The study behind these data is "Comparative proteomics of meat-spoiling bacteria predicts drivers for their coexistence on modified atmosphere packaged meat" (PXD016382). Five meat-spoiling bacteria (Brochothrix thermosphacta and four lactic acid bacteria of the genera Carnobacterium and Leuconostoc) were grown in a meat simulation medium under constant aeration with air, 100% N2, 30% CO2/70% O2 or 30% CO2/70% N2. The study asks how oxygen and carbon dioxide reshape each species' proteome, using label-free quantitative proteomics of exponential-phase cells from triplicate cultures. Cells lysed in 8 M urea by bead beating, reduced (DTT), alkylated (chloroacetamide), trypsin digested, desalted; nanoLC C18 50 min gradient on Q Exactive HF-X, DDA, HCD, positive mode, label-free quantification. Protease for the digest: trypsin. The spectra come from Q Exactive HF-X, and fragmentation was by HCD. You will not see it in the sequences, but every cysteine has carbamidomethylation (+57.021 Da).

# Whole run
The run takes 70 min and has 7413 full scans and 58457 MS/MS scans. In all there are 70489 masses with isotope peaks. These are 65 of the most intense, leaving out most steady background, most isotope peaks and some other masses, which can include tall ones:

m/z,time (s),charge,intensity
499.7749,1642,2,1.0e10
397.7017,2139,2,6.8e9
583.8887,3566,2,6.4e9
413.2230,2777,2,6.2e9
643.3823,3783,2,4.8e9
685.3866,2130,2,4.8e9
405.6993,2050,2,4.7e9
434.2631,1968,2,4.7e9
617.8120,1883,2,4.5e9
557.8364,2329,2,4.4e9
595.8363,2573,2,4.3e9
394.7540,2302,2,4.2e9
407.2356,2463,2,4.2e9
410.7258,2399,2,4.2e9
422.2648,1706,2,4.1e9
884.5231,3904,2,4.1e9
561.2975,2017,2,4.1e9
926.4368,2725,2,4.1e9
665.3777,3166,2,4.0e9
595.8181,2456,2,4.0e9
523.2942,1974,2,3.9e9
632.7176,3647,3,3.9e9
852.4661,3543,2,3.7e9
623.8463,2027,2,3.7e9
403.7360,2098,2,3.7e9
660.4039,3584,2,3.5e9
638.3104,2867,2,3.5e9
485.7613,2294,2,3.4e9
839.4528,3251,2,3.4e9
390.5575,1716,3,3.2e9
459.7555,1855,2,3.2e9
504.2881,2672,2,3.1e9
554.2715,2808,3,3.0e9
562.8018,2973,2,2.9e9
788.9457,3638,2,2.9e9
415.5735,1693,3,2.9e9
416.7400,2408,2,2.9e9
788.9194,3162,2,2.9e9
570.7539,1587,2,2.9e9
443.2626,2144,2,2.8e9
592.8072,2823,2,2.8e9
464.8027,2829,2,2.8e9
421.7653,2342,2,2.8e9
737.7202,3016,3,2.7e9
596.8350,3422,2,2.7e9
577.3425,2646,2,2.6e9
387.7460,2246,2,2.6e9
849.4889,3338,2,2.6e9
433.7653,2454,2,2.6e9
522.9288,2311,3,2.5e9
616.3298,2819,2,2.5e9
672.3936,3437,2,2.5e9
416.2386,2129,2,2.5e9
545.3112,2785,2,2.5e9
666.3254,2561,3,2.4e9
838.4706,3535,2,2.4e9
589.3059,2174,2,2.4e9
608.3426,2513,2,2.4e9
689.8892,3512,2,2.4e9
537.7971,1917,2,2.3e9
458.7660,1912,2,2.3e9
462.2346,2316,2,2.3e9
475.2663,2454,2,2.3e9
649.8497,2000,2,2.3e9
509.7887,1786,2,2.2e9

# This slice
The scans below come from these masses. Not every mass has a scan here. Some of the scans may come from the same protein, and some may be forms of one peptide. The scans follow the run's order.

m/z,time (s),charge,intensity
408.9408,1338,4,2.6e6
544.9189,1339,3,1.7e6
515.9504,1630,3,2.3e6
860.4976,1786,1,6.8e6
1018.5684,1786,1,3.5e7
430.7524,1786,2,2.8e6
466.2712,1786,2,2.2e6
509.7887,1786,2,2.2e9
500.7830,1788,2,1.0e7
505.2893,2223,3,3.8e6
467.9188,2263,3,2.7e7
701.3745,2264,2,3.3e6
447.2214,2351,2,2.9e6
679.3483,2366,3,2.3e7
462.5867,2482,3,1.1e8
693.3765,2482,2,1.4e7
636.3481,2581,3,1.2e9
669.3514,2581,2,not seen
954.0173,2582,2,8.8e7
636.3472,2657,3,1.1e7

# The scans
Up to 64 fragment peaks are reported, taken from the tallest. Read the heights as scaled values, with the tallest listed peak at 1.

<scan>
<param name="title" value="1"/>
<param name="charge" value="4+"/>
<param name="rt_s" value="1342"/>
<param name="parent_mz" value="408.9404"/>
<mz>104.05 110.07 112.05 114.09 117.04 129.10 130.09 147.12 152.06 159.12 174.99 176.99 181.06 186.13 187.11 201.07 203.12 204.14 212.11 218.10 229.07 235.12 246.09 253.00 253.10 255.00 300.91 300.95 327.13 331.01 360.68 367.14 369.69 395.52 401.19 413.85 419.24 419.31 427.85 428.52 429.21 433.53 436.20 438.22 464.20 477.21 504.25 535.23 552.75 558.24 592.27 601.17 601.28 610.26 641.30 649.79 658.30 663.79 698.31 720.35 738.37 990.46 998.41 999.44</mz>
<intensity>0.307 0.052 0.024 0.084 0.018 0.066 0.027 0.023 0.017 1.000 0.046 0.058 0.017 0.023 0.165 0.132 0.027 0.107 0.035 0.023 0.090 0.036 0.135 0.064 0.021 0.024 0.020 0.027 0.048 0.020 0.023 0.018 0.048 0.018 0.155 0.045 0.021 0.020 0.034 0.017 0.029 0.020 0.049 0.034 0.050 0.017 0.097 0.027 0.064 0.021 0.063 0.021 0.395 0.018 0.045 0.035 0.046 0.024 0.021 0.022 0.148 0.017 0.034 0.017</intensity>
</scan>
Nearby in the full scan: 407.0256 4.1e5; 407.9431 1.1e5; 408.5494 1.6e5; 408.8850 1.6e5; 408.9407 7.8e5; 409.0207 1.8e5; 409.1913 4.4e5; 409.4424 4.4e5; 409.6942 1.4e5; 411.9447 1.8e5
Matches: {"SVMNPNDHPHGGGEGK": "confident"}
Fragment ions: {"imm M": 104.05, "imm H": 110.07, "y1-H2O": 129.10, "y1-NH3": 130.09, "y1": 147.12, "a2": 159.12, "y2-H2O": 186.13, "b2": 187.11, "y2": 204.14, "int. NP": 212.11, "int. MN-CO": 218.10, "int. HP": 235.12, "int. MN": 246.09, "int. DH": 253.10, "int. PND": 327.13, "y8-H2O++": 360.68, "int. NDH": 367.14, "y8++": 369.69, "y12+++": 401.19, "y5-H2O": 429.21, "y9++": 438.22, "int. PNDH": 464.20, "b14+++": 477.21, "y6": 504.25, "int. PHGGGE": 535.23, "y11++": 552.75, "y12-H2O++": 592.27, "y12++": 601.28, "y13-NH3++": 649.79, "y13++": 658.30, "int. PNDHPH": 698.31, "y8-H2O": 720.35, "y8": 738.37, "y10": 990.46}

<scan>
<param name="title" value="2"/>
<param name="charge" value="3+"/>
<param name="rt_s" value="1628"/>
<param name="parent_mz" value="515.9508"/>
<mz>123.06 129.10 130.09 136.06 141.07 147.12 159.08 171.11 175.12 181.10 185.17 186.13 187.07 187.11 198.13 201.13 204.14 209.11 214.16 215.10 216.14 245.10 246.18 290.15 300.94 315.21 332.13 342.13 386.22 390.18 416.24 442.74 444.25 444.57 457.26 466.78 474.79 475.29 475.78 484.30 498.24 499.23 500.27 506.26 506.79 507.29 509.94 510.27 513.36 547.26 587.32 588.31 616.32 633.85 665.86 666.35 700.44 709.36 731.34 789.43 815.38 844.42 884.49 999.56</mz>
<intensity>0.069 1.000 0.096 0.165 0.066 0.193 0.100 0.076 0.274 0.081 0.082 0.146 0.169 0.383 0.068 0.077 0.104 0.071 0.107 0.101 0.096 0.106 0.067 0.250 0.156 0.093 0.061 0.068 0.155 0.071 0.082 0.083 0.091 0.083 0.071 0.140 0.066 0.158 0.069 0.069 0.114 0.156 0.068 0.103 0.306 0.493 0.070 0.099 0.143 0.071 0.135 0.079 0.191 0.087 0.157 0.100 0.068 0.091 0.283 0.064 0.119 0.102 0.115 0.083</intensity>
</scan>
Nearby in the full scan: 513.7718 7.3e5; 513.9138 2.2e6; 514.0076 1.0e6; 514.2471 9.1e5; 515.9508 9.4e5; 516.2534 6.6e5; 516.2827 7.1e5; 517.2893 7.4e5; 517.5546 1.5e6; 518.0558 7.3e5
Matches: {"KSPM[+15.9949]SPW[+15.9949]GKPTLGK": "doubtful"}
Fragment ions: {"y1-H2O": 129.10, "y1-NH3": 130.09, "y1": 147.12, "y2-H2O": 186.13, "y2-NH3": 187.11, "b2-H2O": 198.13, "y4-NH3++": 201.13, "y2": 204.14, "b2": 216.14, "int. SPM[+15.9949]": 332.13, "precursor-H2O+++": 509.94, "precursor-NH3+++": 510.27, "b5": 547.26, "y12-CH4SO++": 633.85, "y12++": 665.86, "y7": 700.44, "y13++": 709.36, "y8-H2O": 884.49, "y9": 999.56}

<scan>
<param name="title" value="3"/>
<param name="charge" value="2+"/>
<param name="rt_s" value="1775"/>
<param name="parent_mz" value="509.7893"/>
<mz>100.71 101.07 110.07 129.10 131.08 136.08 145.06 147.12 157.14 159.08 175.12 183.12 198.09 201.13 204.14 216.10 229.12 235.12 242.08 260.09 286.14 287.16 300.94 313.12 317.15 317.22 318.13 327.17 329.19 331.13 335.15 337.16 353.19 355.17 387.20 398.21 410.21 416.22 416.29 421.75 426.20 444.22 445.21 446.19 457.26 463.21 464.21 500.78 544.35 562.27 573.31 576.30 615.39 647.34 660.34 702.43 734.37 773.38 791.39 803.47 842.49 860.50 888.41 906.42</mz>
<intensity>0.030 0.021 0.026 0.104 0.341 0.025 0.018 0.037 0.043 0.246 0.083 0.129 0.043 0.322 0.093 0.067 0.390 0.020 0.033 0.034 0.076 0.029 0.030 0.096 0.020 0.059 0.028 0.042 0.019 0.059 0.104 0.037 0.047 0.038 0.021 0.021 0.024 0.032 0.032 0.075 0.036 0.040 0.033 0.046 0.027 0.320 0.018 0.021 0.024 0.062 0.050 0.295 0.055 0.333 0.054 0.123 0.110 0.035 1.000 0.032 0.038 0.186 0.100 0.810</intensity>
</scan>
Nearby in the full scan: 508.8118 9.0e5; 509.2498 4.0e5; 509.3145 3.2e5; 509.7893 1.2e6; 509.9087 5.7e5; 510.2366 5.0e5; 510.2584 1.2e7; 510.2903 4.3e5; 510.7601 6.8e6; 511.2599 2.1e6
Matches: {"SAGTSAQVLGK": "confident"}
Fragment ions: {"imm Q": 101.07, "y1-H2O": 129.10, "a2": 131.08, "y1": 147.12, "b2": 159.08, "b3-H2O": 198.09, "y2": 204.14, "b3": 216.10, "b4": 317.15, "y3": 317.22, "y4": 416.29, "y9-H2O++": 421.75, "y10-H2O++": 457.26, "precursor-H2O++": 500.78, "y5": 544.35, "y6": 615.39, "y7": 702.43, "y8": 803.47, "y9-H2O": 842.49, "y9": 860.50}

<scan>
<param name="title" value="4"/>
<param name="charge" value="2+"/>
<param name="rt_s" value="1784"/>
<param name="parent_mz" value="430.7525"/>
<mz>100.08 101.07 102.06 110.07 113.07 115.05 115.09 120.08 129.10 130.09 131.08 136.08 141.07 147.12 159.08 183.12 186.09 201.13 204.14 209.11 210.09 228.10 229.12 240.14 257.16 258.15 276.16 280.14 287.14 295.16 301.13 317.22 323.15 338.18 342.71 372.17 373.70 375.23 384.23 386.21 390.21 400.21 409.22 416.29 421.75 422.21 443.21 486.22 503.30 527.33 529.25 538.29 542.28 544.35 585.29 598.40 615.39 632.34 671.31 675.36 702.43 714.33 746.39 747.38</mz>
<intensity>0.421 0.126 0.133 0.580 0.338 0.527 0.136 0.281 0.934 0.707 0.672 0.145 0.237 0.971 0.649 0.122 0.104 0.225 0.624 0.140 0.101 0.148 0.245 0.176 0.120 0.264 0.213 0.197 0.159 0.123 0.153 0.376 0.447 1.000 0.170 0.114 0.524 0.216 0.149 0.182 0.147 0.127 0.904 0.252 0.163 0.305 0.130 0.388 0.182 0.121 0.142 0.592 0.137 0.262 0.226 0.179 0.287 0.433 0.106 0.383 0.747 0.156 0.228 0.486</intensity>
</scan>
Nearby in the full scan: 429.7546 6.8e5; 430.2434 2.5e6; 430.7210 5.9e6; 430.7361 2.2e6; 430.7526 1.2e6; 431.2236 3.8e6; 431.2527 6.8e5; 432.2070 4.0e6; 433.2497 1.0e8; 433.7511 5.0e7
Against scan 3, the neutral mass is about 158.07 Da lighter. The two peak together, so the shorter may have broken off the longer in the ion source. Shared peaks include that scan's y1, y2, y3, y4, y5, y6 and y7. Shifted by that mass: that scan's b4 to 159.08 (b2 here).
Matches: {"GTSAQVLGK": "confident"}
Fragment ions: {"imm Q": 101.07, "y1-H2O": 129.10, "y1-NH3": 130.09, "a2": 131.08, "b2-H2O": 141.07, "y1": 147.12, "b2": 159.08, "y2": 204.14, "b3-H2O": 228.10, "int. SAQ": 287.14, "y3": 317.22, "y7-H2O++": 342.71, "int. SAQV": 386.21, "y4": 416.29, "precursor-H2O++": 421.75, "y5-NH3": 527.33, "y5": 544.35, "y6": 615.39, "y7": 702.43}

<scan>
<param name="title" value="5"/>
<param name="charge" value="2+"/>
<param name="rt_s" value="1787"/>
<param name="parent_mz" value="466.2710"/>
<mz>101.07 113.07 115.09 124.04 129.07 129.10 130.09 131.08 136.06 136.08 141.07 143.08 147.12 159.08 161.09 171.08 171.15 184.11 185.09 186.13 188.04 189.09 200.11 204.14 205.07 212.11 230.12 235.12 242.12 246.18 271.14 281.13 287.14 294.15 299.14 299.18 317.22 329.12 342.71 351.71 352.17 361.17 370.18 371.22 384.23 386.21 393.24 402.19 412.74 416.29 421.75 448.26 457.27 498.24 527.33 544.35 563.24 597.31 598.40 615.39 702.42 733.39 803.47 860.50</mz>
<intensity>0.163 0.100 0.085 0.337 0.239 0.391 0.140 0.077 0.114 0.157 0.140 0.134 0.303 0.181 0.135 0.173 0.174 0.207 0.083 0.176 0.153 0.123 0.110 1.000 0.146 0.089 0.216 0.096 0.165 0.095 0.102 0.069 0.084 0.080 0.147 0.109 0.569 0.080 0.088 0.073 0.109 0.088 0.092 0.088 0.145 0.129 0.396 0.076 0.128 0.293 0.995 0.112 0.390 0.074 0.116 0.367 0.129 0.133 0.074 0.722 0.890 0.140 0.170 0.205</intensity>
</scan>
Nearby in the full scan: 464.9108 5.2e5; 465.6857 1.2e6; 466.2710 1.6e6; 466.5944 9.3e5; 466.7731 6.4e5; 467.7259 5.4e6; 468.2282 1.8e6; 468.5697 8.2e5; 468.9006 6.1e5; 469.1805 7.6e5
Relative to scan 4, this peptide measures about 71.04 Da heavier. The two peak together, so the shorter may have broken off the longer in the ion source. The peaks in common include scan 4's y1, y2, y3, y4, y5, y6 and y7. Moved by the same mass: scan 4's b2 to 230.12 (b3 here).
Matches: {"AGTSAQVLGK": "confident"}
Fragment ions: {"a2": 101.07, "b2": 129.07, "y1-H2O": 129.10, "y1-NH3": 130.09, "int. GT-CO": 131.08, "int. GT-H2O": 141.07, "y1": 147.12, "int. GT": 159.08, "int. TS-CO": 161.09, "int. TS-H2O": 171.08, "y2-H2O": 186.13, "int. TS": 189.09, "int. AQ": 200.11, "y2": 204.14, "b3-H2O": 212.11, "b3": 230.12, "int. SAQ": 287.14, "b4-H2O": 299.14, "int. AQV": 299.18, "y3": 317.22, "y7-H2O++": 342.71, "y7++": 351.71, "b5-H2O": 370.18, "int. SAQV": 386.21, "y8-H2O++": 393.24, "y4": 416.29, "y9-H2O++": 421.75, "precursor-H2O++": 457.27, "b6-H2O": 498.24, "y5-NH3": 527.33, "y5": 544.35, "b7-H2O": 597.31, "y6": 615.39, "y7": 702.42, "y8": 803.47, "y9": 860.50}

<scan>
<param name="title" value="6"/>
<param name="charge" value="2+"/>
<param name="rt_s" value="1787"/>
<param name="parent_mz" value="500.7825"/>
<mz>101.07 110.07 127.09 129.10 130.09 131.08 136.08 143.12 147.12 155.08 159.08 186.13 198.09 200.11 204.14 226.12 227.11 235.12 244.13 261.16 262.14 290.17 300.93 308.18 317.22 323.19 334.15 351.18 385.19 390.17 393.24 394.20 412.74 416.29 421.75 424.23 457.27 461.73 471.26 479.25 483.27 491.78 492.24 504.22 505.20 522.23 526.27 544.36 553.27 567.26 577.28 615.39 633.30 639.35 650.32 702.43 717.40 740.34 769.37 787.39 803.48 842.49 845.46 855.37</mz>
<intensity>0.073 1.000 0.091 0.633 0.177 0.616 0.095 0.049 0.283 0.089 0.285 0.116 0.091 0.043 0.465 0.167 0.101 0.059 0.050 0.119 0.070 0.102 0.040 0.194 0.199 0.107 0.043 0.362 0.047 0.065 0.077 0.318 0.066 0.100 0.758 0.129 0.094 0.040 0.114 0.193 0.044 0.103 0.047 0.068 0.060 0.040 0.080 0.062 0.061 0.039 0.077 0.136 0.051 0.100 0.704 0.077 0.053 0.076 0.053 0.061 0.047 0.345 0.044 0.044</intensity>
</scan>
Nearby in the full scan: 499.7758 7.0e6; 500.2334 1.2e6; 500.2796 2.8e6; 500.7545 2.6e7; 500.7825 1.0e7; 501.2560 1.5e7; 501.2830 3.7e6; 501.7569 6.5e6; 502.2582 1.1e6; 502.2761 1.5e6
Against scan 3, this peptide measures about 18.01 Da lighter. The peaks in common include scan 3's b2, y1, y2, y3, y4, y5, y6 and y7. Moved by the same mass: scan 3's y9 to 842.49.
Matches: {"SAGT[-18.0106]SAQVLGK": "leaning"}
Fragment ions: {"imm Q": 101.07, "y1-H2O": 129.10, "y1-NH3": 130.09, "a2": 131.08, "y1": 147.12, "b2": 159.08, "y2-H2O": 186.13, "b3-H2O": 198.09, "y2": 204.14, "y3": 317.22, "y8++": 393.24, "y9-H2O++": 412.74, "y4": 416.29, "y9++": 421.75, "y10++": 457.27, "precursor-H2O++": 491.78, "y5": 544.36, "b7-H2O": 567.26, "y6": 615.39, "y7": 702.43, "y9": 842.49}

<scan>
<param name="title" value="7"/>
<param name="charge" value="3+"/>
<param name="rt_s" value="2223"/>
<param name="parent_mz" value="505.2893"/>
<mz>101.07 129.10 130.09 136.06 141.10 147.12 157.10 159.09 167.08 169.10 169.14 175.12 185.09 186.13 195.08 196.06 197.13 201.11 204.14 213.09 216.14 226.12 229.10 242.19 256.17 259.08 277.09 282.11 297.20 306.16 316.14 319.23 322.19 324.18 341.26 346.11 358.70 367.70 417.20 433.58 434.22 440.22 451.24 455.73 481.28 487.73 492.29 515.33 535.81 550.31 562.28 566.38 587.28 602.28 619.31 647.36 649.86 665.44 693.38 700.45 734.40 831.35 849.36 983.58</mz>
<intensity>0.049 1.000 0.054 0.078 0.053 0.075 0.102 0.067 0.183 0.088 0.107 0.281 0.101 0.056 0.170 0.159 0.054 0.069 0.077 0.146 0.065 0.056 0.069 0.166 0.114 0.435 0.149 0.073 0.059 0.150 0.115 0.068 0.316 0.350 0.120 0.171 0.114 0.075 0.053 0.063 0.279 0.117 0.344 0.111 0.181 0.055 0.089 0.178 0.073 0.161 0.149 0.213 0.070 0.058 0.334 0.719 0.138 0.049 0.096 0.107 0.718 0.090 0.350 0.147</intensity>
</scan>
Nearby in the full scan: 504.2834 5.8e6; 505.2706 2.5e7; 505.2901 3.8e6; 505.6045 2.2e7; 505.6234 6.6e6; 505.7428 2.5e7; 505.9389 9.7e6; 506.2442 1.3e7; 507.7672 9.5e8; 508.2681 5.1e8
Matches: {"KSPMSPWGKPTLGK": "fairly confident"}
Fragment ions: {"y1-H2O": 129.10, "y1-NH3": 130.09, "y1": 147.12, "b3++": 157.10, "imm W": 159.09, "y2-H2O": 186.13, "y2": 204.14, "b2": 216.14, "y12+++": 433.58, "y9++": 492.29, "y5": 515.33, "y10++": 535.81, "y12++": 649.86, "y13++": 693.38, "y7": 700.45, "y9": 983.58}
Likely interfering peptide: LKVPAGVDDGQQMR (3+, m/z 505.27): y1 175.12, b2 242.19, y2 306.16, b3 341.26, y3 434.22, b6 566.38, y5 619.31, b7 665.44, y7 849.36

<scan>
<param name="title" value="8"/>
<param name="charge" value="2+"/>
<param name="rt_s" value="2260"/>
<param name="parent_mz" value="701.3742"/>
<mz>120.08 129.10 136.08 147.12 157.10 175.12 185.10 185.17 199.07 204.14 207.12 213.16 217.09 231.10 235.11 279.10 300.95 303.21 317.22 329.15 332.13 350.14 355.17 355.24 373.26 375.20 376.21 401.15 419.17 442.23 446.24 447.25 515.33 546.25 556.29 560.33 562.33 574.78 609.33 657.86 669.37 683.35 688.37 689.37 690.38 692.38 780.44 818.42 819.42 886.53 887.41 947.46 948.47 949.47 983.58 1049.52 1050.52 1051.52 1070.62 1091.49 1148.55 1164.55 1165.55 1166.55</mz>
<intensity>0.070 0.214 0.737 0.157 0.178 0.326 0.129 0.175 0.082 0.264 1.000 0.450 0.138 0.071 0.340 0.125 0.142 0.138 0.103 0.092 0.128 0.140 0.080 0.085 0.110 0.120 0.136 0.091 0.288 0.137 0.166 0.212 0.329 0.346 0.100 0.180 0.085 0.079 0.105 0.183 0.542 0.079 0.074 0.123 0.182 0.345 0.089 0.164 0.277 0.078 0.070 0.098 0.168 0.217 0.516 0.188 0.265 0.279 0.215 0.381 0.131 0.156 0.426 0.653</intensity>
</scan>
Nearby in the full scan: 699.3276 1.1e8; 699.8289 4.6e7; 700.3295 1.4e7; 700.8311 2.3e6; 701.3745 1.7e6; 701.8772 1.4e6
Compared with scan 7, this peptide measures about 112.11 Da lighter. Recurring here: that scan's y1, y2, y5 and y9.
Matches: {"SPM[+15.9949]SPWGKPTLGK": "confident"}
Fragment ions: {"y1-H2O": 129.10, "y1": 147.12, "a2": 157.10, "b2": 185.10, "y2": 204.14, "y3": 317.22, "b3": 332.13, "b4-CH4SO": 355.17, "b4-H2O": 401.15, "b4": 419.17, "y5": 515.33, "y11++": 609.33, "y12++": 657.86, "precursor-CH4SO++": 669.37, "y8": 886.53, "y9": 983.58, "y10": 1070.62}

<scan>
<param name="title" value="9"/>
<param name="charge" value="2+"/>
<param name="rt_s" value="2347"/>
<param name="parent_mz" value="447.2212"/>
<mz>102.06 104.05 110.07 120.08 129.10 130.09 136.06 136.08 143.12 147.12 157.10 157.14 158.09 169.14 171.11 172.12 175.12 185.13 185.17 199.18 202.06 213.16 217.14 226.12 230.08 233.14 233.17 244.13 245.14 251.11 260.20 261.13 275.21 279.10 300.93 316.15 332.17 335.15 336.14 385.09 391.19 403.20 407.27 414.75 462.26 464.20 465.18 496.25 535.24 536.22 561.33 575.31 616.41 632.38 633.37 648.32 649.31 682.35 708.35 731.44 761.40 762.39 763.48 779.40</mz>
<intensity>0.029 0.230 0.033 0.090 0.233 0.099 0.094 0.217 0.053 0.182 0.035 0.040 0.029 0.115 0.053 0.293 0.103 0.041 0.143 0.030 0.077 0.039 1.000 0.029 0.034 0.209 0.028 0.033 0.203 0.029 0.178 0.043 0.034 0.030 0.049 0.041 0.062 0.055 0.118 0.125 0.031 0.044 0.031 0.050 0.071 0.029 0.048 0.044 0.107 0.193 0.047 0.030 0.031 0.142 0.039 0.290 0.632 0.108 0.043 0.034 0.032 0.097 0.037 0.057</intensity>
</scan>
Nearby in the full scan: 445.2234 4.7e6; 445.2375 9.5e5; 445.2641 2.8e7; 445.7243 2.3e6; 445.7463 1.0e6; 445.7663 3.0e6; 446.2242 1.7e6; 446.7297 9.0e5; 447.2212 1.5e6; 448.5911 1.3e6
Matches: no reliable match

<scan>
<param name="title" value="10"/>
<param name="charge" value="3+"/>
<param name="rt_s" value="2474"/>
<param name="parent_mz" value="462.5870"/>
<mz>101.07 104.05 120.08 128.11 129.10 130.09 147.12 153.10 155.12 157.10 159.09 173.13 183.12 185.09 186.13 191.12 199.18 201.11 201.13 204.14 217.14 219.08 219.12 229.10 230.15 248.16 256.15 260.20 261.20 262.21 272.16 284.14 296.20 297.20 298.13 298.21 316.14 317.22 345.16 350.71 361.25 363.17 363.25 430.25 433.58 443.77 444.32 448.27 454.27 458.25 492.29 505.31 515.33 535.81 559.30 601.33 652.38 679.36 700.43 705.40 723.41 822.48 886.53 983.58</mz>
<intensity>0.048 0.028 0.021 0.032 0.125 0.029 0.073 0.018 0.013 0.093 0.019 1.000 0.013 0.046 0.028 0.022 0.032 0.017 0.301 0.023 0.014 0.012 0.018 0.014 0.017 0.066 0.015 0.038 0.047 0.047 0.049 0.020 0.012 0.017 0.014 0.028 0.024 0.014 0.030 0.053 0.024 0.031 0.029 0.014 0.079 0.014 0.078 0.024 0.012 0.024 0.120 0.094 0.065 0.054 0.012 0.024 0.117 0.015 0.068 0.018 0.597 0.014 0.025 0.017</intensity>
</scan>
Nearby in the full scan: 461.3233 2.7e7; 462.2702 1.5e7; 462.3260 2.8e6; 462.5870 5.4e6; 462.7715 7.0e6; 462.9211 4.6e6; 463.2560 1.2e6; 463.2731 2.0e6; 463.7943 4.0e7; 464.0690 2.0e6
Against scan 8, the neutral mass is about 15.99 Da lighter. Shared peaks include scan 8's b2, y1, y2, y3, y5, y8 and y9. Moved by the same mass, divided by the ion's charge: scan 8's b3 to 316.14, y11++ to 601.33.
Matches: {"SPMSPWGKPTLGK": "confident"}
Fragment ions: {"imm M": 104.05, "y1-H2O": 129.10, "y1-NH3": 130.09, "y1": 147.12, "a2": 157.10, "imm W": 159.09, "b2": 185.09, "y2-H2O": 186.13, "y4-NH3++": 201.13, "y2": 204.14, "b3-H2O": 298.13, "b3": 316.14, "y3": 317.22, "y12+++": 433.58, "y8++": 443.77, "y9++": 492.29, "y5": 515.33, "y10++": 535.81, "y11++": 601.33, "y8": 886.53, "y9": 983.58}
Likely interfering peptide: TVAFGSITK (2+, m/z 462.27): y2 248.16, b3 272.16, y3 361.25, y5 505.31, y6 652.38, y7 723.41, y8 822.48

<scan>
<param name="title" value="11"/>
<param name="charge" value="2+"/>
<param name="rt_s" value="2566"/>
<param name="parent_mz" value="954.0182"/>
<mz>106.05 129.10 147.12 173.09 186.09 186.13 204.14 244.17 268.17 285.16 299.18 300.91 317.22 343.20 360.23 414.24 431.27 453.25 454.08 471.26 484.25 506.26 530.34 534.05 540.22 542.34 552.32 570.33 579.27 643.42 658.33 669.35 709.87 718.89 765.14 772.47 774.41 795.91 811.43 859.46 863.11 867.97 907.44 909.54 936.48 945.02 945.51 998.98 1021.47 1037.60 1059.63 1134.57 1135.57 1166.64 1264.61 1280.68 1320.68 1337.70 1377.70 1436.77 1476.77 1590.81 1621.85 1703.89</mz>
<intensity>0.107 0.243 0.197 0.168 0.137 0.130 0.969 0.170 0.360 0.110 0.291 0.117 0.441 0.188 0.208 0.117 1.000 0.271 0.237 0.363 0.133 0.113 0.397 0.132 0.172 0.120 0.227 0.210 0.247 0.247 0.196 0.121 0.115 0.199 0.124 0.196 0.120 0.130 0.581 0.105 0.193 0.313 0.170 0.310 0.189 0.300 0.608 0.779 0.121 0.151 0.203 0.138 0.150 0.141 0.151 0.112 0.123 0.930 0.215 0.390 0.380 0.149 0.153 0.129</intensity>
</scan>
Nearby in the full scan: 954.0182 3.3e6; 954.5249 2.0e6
Matches: {"ATIGQVGNEQHELVNIGK": "confident"}
Fragment ions: {"y1-H2O": 129.10, "y1": 147.12, "b2": 173.09, "int. GQ": 186.09, "y2-H2O": 186.13, "y2": 204.14, "b3-H2O": 268.17, "int. GQV": 285.16, "int. IGQ": 299.18, "y3": 317.22, "b4": 343.20, "y4-NH3": 414.24, "y4": 431.27, "b5-H2O": 453.25, "b5": 471.26, "y5": 530.34, "a6": 542.34, "b6-H2O": 552.32, "b6": 570.33, "y6": 643.42, "y12++": 669.35, "y13++": 718.89, "y7": 772.47, "y14-NH3++": 774.41, "b15++": 795.91, "y15++": 811.43, "y16-NH3++": 859.46, "y16++": 867.97, "y8": 909.54, "precursor-H2O++": 945.02, "precursor-NH3++": 945.51, "y9": 1037.60, "b11": 1135.57, "y10": 1166.64, "b12": 1264.61, "y11": 1280.68, "y12-NH3": 1320.68, "y12": 1337.70, "b13": 1377.70, "y13": 1436.77, "b14": 1476.77, "b15": 1590.81, "y15": 1621.85, "b16": 1703.89}

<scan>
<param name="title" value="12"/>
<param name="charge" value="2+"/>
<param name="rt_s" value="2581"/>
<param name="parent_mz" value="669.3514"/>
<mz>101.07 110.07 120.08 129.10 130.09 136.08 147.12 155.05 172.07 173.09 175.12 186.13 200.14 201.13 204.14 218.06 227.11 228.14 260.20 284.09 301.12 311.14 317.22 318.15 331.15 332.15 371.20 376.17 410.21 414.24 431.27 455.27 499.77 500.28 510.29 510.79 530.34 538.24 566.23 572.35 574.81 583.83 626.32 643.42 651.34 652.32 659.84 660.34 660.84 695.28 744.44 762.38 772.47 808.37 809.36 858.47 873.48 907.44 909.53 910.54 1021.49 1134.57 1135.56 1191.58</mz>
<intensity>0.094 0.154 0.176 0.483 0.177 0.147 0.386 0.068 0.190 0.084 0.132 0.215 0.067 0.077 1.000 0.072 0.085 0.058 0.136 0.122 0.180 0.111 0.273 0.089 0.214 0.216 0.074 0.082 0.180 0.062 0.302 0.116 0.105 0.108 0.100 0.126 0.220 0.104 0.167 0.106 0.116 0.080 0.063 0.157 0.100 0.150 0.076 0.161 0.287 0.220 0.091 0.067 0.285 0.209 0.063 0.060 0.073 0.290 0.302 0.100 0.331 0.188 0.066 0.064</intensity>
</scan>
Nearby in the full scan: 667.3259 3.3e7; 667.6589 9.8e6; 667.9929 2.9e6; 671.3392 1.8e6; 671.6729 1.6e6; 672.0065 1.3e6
Compared with scan 11, the neutral mass is about 569.33 Da lighter. Recurring here: scan 11's y1, y2, y3, y4, y5, y6, y7 and y8. Shifted by that mass: that scan's b11 to 566.23 (b5 here), b12 to 695.28 (b6 here), b13 to 808.37 (b7 here), b14 to 907.44 (b8 here), b15 to 1021.49 (b9 here).
Matches: {"GNEQHELVNIGK": "confident"}
Fragment ions: {"imm Q": 101.07, "imm H": 110.07, "y1-H2O": 129.10, "y1-NH3": 130.09, "y1": 147.12, "b2-NH3": 155.05, "b2": 172.07, "y2-H2O": 186.13, "int. NI-CO": 200.14, "y2": 204.14, "int. NI": 228.14, "b3-NH3": 284.09, "b3": 301.12, "y3": 317.22, "y4-NH3": 414.24, "y4": 431.27, "y8++": 455.27, "y9-H2O++": 510.29, "y9-NH3++": 510.79, "y5": 530.34, "a5": 538.24, "b5": 566.23, "y10-H2O++": 574.81, "y10++": 583.83, "y6": 643.42, "precursor-NH3++": 660.84, "b6": 695.28, "y7": 772.47, "b7": 808.37, "b8": 907.44, "y8": 909.53, "b9": 1021.49, "b10": 1134.57}

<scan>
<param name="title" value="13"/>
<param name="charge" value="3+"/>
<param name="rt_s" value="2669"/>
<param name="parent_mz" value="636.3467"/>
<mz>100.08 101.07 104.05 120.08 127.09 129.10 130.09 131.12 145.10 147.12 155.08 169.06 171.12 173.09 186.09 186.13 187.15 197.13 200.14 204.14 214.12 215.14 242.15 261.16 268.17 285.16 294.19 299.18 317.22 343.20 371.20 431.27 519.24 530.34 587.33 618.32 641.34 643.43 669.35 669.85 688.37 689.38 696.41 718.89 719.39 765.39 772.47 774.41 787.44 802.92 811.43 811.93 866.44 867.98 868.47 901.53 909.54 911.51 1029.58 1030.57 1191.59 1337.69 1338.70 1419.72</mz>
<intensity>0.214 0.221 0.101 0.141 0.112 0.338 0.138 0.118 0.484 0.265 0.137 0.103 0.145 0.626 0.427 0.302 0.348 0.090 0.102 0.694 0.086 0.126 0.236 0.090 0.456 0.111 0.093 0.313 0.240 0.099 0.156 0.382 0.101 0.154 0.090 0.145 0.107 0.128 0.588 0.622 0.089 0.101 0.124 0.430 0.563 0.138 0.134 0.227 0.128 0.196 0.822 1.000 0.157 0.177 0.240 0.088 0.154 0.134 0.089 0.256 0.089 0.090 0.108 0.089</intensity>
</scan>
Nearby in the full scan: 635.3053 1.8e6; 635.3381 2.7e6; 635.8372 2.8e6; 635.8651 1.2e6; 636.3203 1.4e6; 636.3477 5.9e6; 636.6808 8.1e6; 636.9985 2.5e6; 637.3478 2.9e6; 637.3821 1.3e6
Same neutral mass as scan 11, at another charge, but 2 min later. Recurring here: that scan's y5, y6, y7, y12, y12++, y13++, y15++ and y16++.
Matches: {"ATIGQVGNEQHELVNIGK": "confident"}
Fragment ions: {"imm Q": 101.07, "y1-H2O": 129.10, "y1-NH3": 130.09, "a2": 145.10, "y1": 147.12, "b2-H2O": 155.08, "int. IG": 171.12, "b2": 173.09, "int. GQ": 186.09, "y2-H2O": 186.13, "int. TI-CO": 187.15, "int. TI-H2O": 197.13, "y2": 204.14, "int. VN": 214.12, "int. TI": 215.14, "b3-H2O": 268.17, "int. GQV": 285.16, "int. IGQ": 299.18, "y3": 317.22, "b4": 343.20, "y4": 431.27, "y5": 530.34, "y6": 643.43, "y12++": 669.35, "y12++ 13C": 669.85, "y13++": 718.89, "y13++ 13C": 719.39, "y7": 772.47, "y14-NH3++": 774.41, "y15-NH3++": 802.92, "y15++": 811.43, "y15++ 13C": 811.93, "y16++": 867.98, "y16++ 13C": 868.47, "y12": 1337.69, "y12 13C": 1338.70}
Likely interfering peptide: RPVITEQSMTFVEENK (3+, m/z 636.67): y2 261.16, y5 618.32, b6 696.41, y6 765.39, y7 866.44, b8 911.51

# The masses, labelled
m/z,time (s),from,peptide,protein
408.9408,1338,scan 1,SVMNPNDHPHGGGEGK,rplB
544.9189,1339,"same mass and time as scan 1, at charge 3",SVMNPNDHPHGGGEGK,rplB
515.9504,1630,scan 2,KSPM[+15.9949]SPW[+15.9949]GKPTLGK (only a guess),"rplB, if the peptide is right"
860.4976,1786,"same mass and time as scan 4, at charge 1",GTSAQVLGK,rplB
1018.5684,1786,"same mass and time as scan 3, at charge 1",SAGTSAQVLGK,rplB
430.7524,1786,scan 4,GTSAQVLGK,rplB
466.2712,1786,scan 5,AGTSAQVLGK,rplB
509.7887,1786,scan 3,SAGTSAQVLGK,rplB
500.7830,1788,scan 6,SAGT[-18.0106]SAQVLGK (uncertain),"rplB, if the peptide is right"
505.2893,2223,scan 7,KSPMSPWGKPTLGK,rplB
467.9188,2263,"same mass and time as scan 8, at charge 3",SPM[+15.9949]SPWGKPTLGK,rplB
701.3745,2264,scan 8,SPM[+15.9949]SPWGKPTLGK,rplB
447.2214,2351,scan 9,not assigned,-
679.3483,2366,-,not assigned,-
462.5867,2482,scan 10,SPMSPWGKPTLGK,rplB
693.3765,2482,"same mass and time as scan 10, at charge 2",SPMSPWGKPTLGK,rplB
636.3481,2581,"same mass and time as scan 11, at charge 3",ATIGQVGNEQHELVNIGK,rplB
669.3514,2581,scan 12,GNEQHELVNIGK,rplB
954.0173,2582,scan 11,ATIGQVGNEQHELVNIGK,rplB
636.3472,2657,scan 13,ATIGQVGNEQHELVNIGK,rplB

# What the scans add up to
- Scans 1, 3, 4, 5, 7, 8, 10, 11, 12 and 13: 8 peptides of Large ribosomal subunit protein uL2 (rplB, A0A1D2JV97). These scans cover residues 157-167, 191-208, 224-239 and 245-258 of its 277 residues. Scans 2 and 6 may belong here too.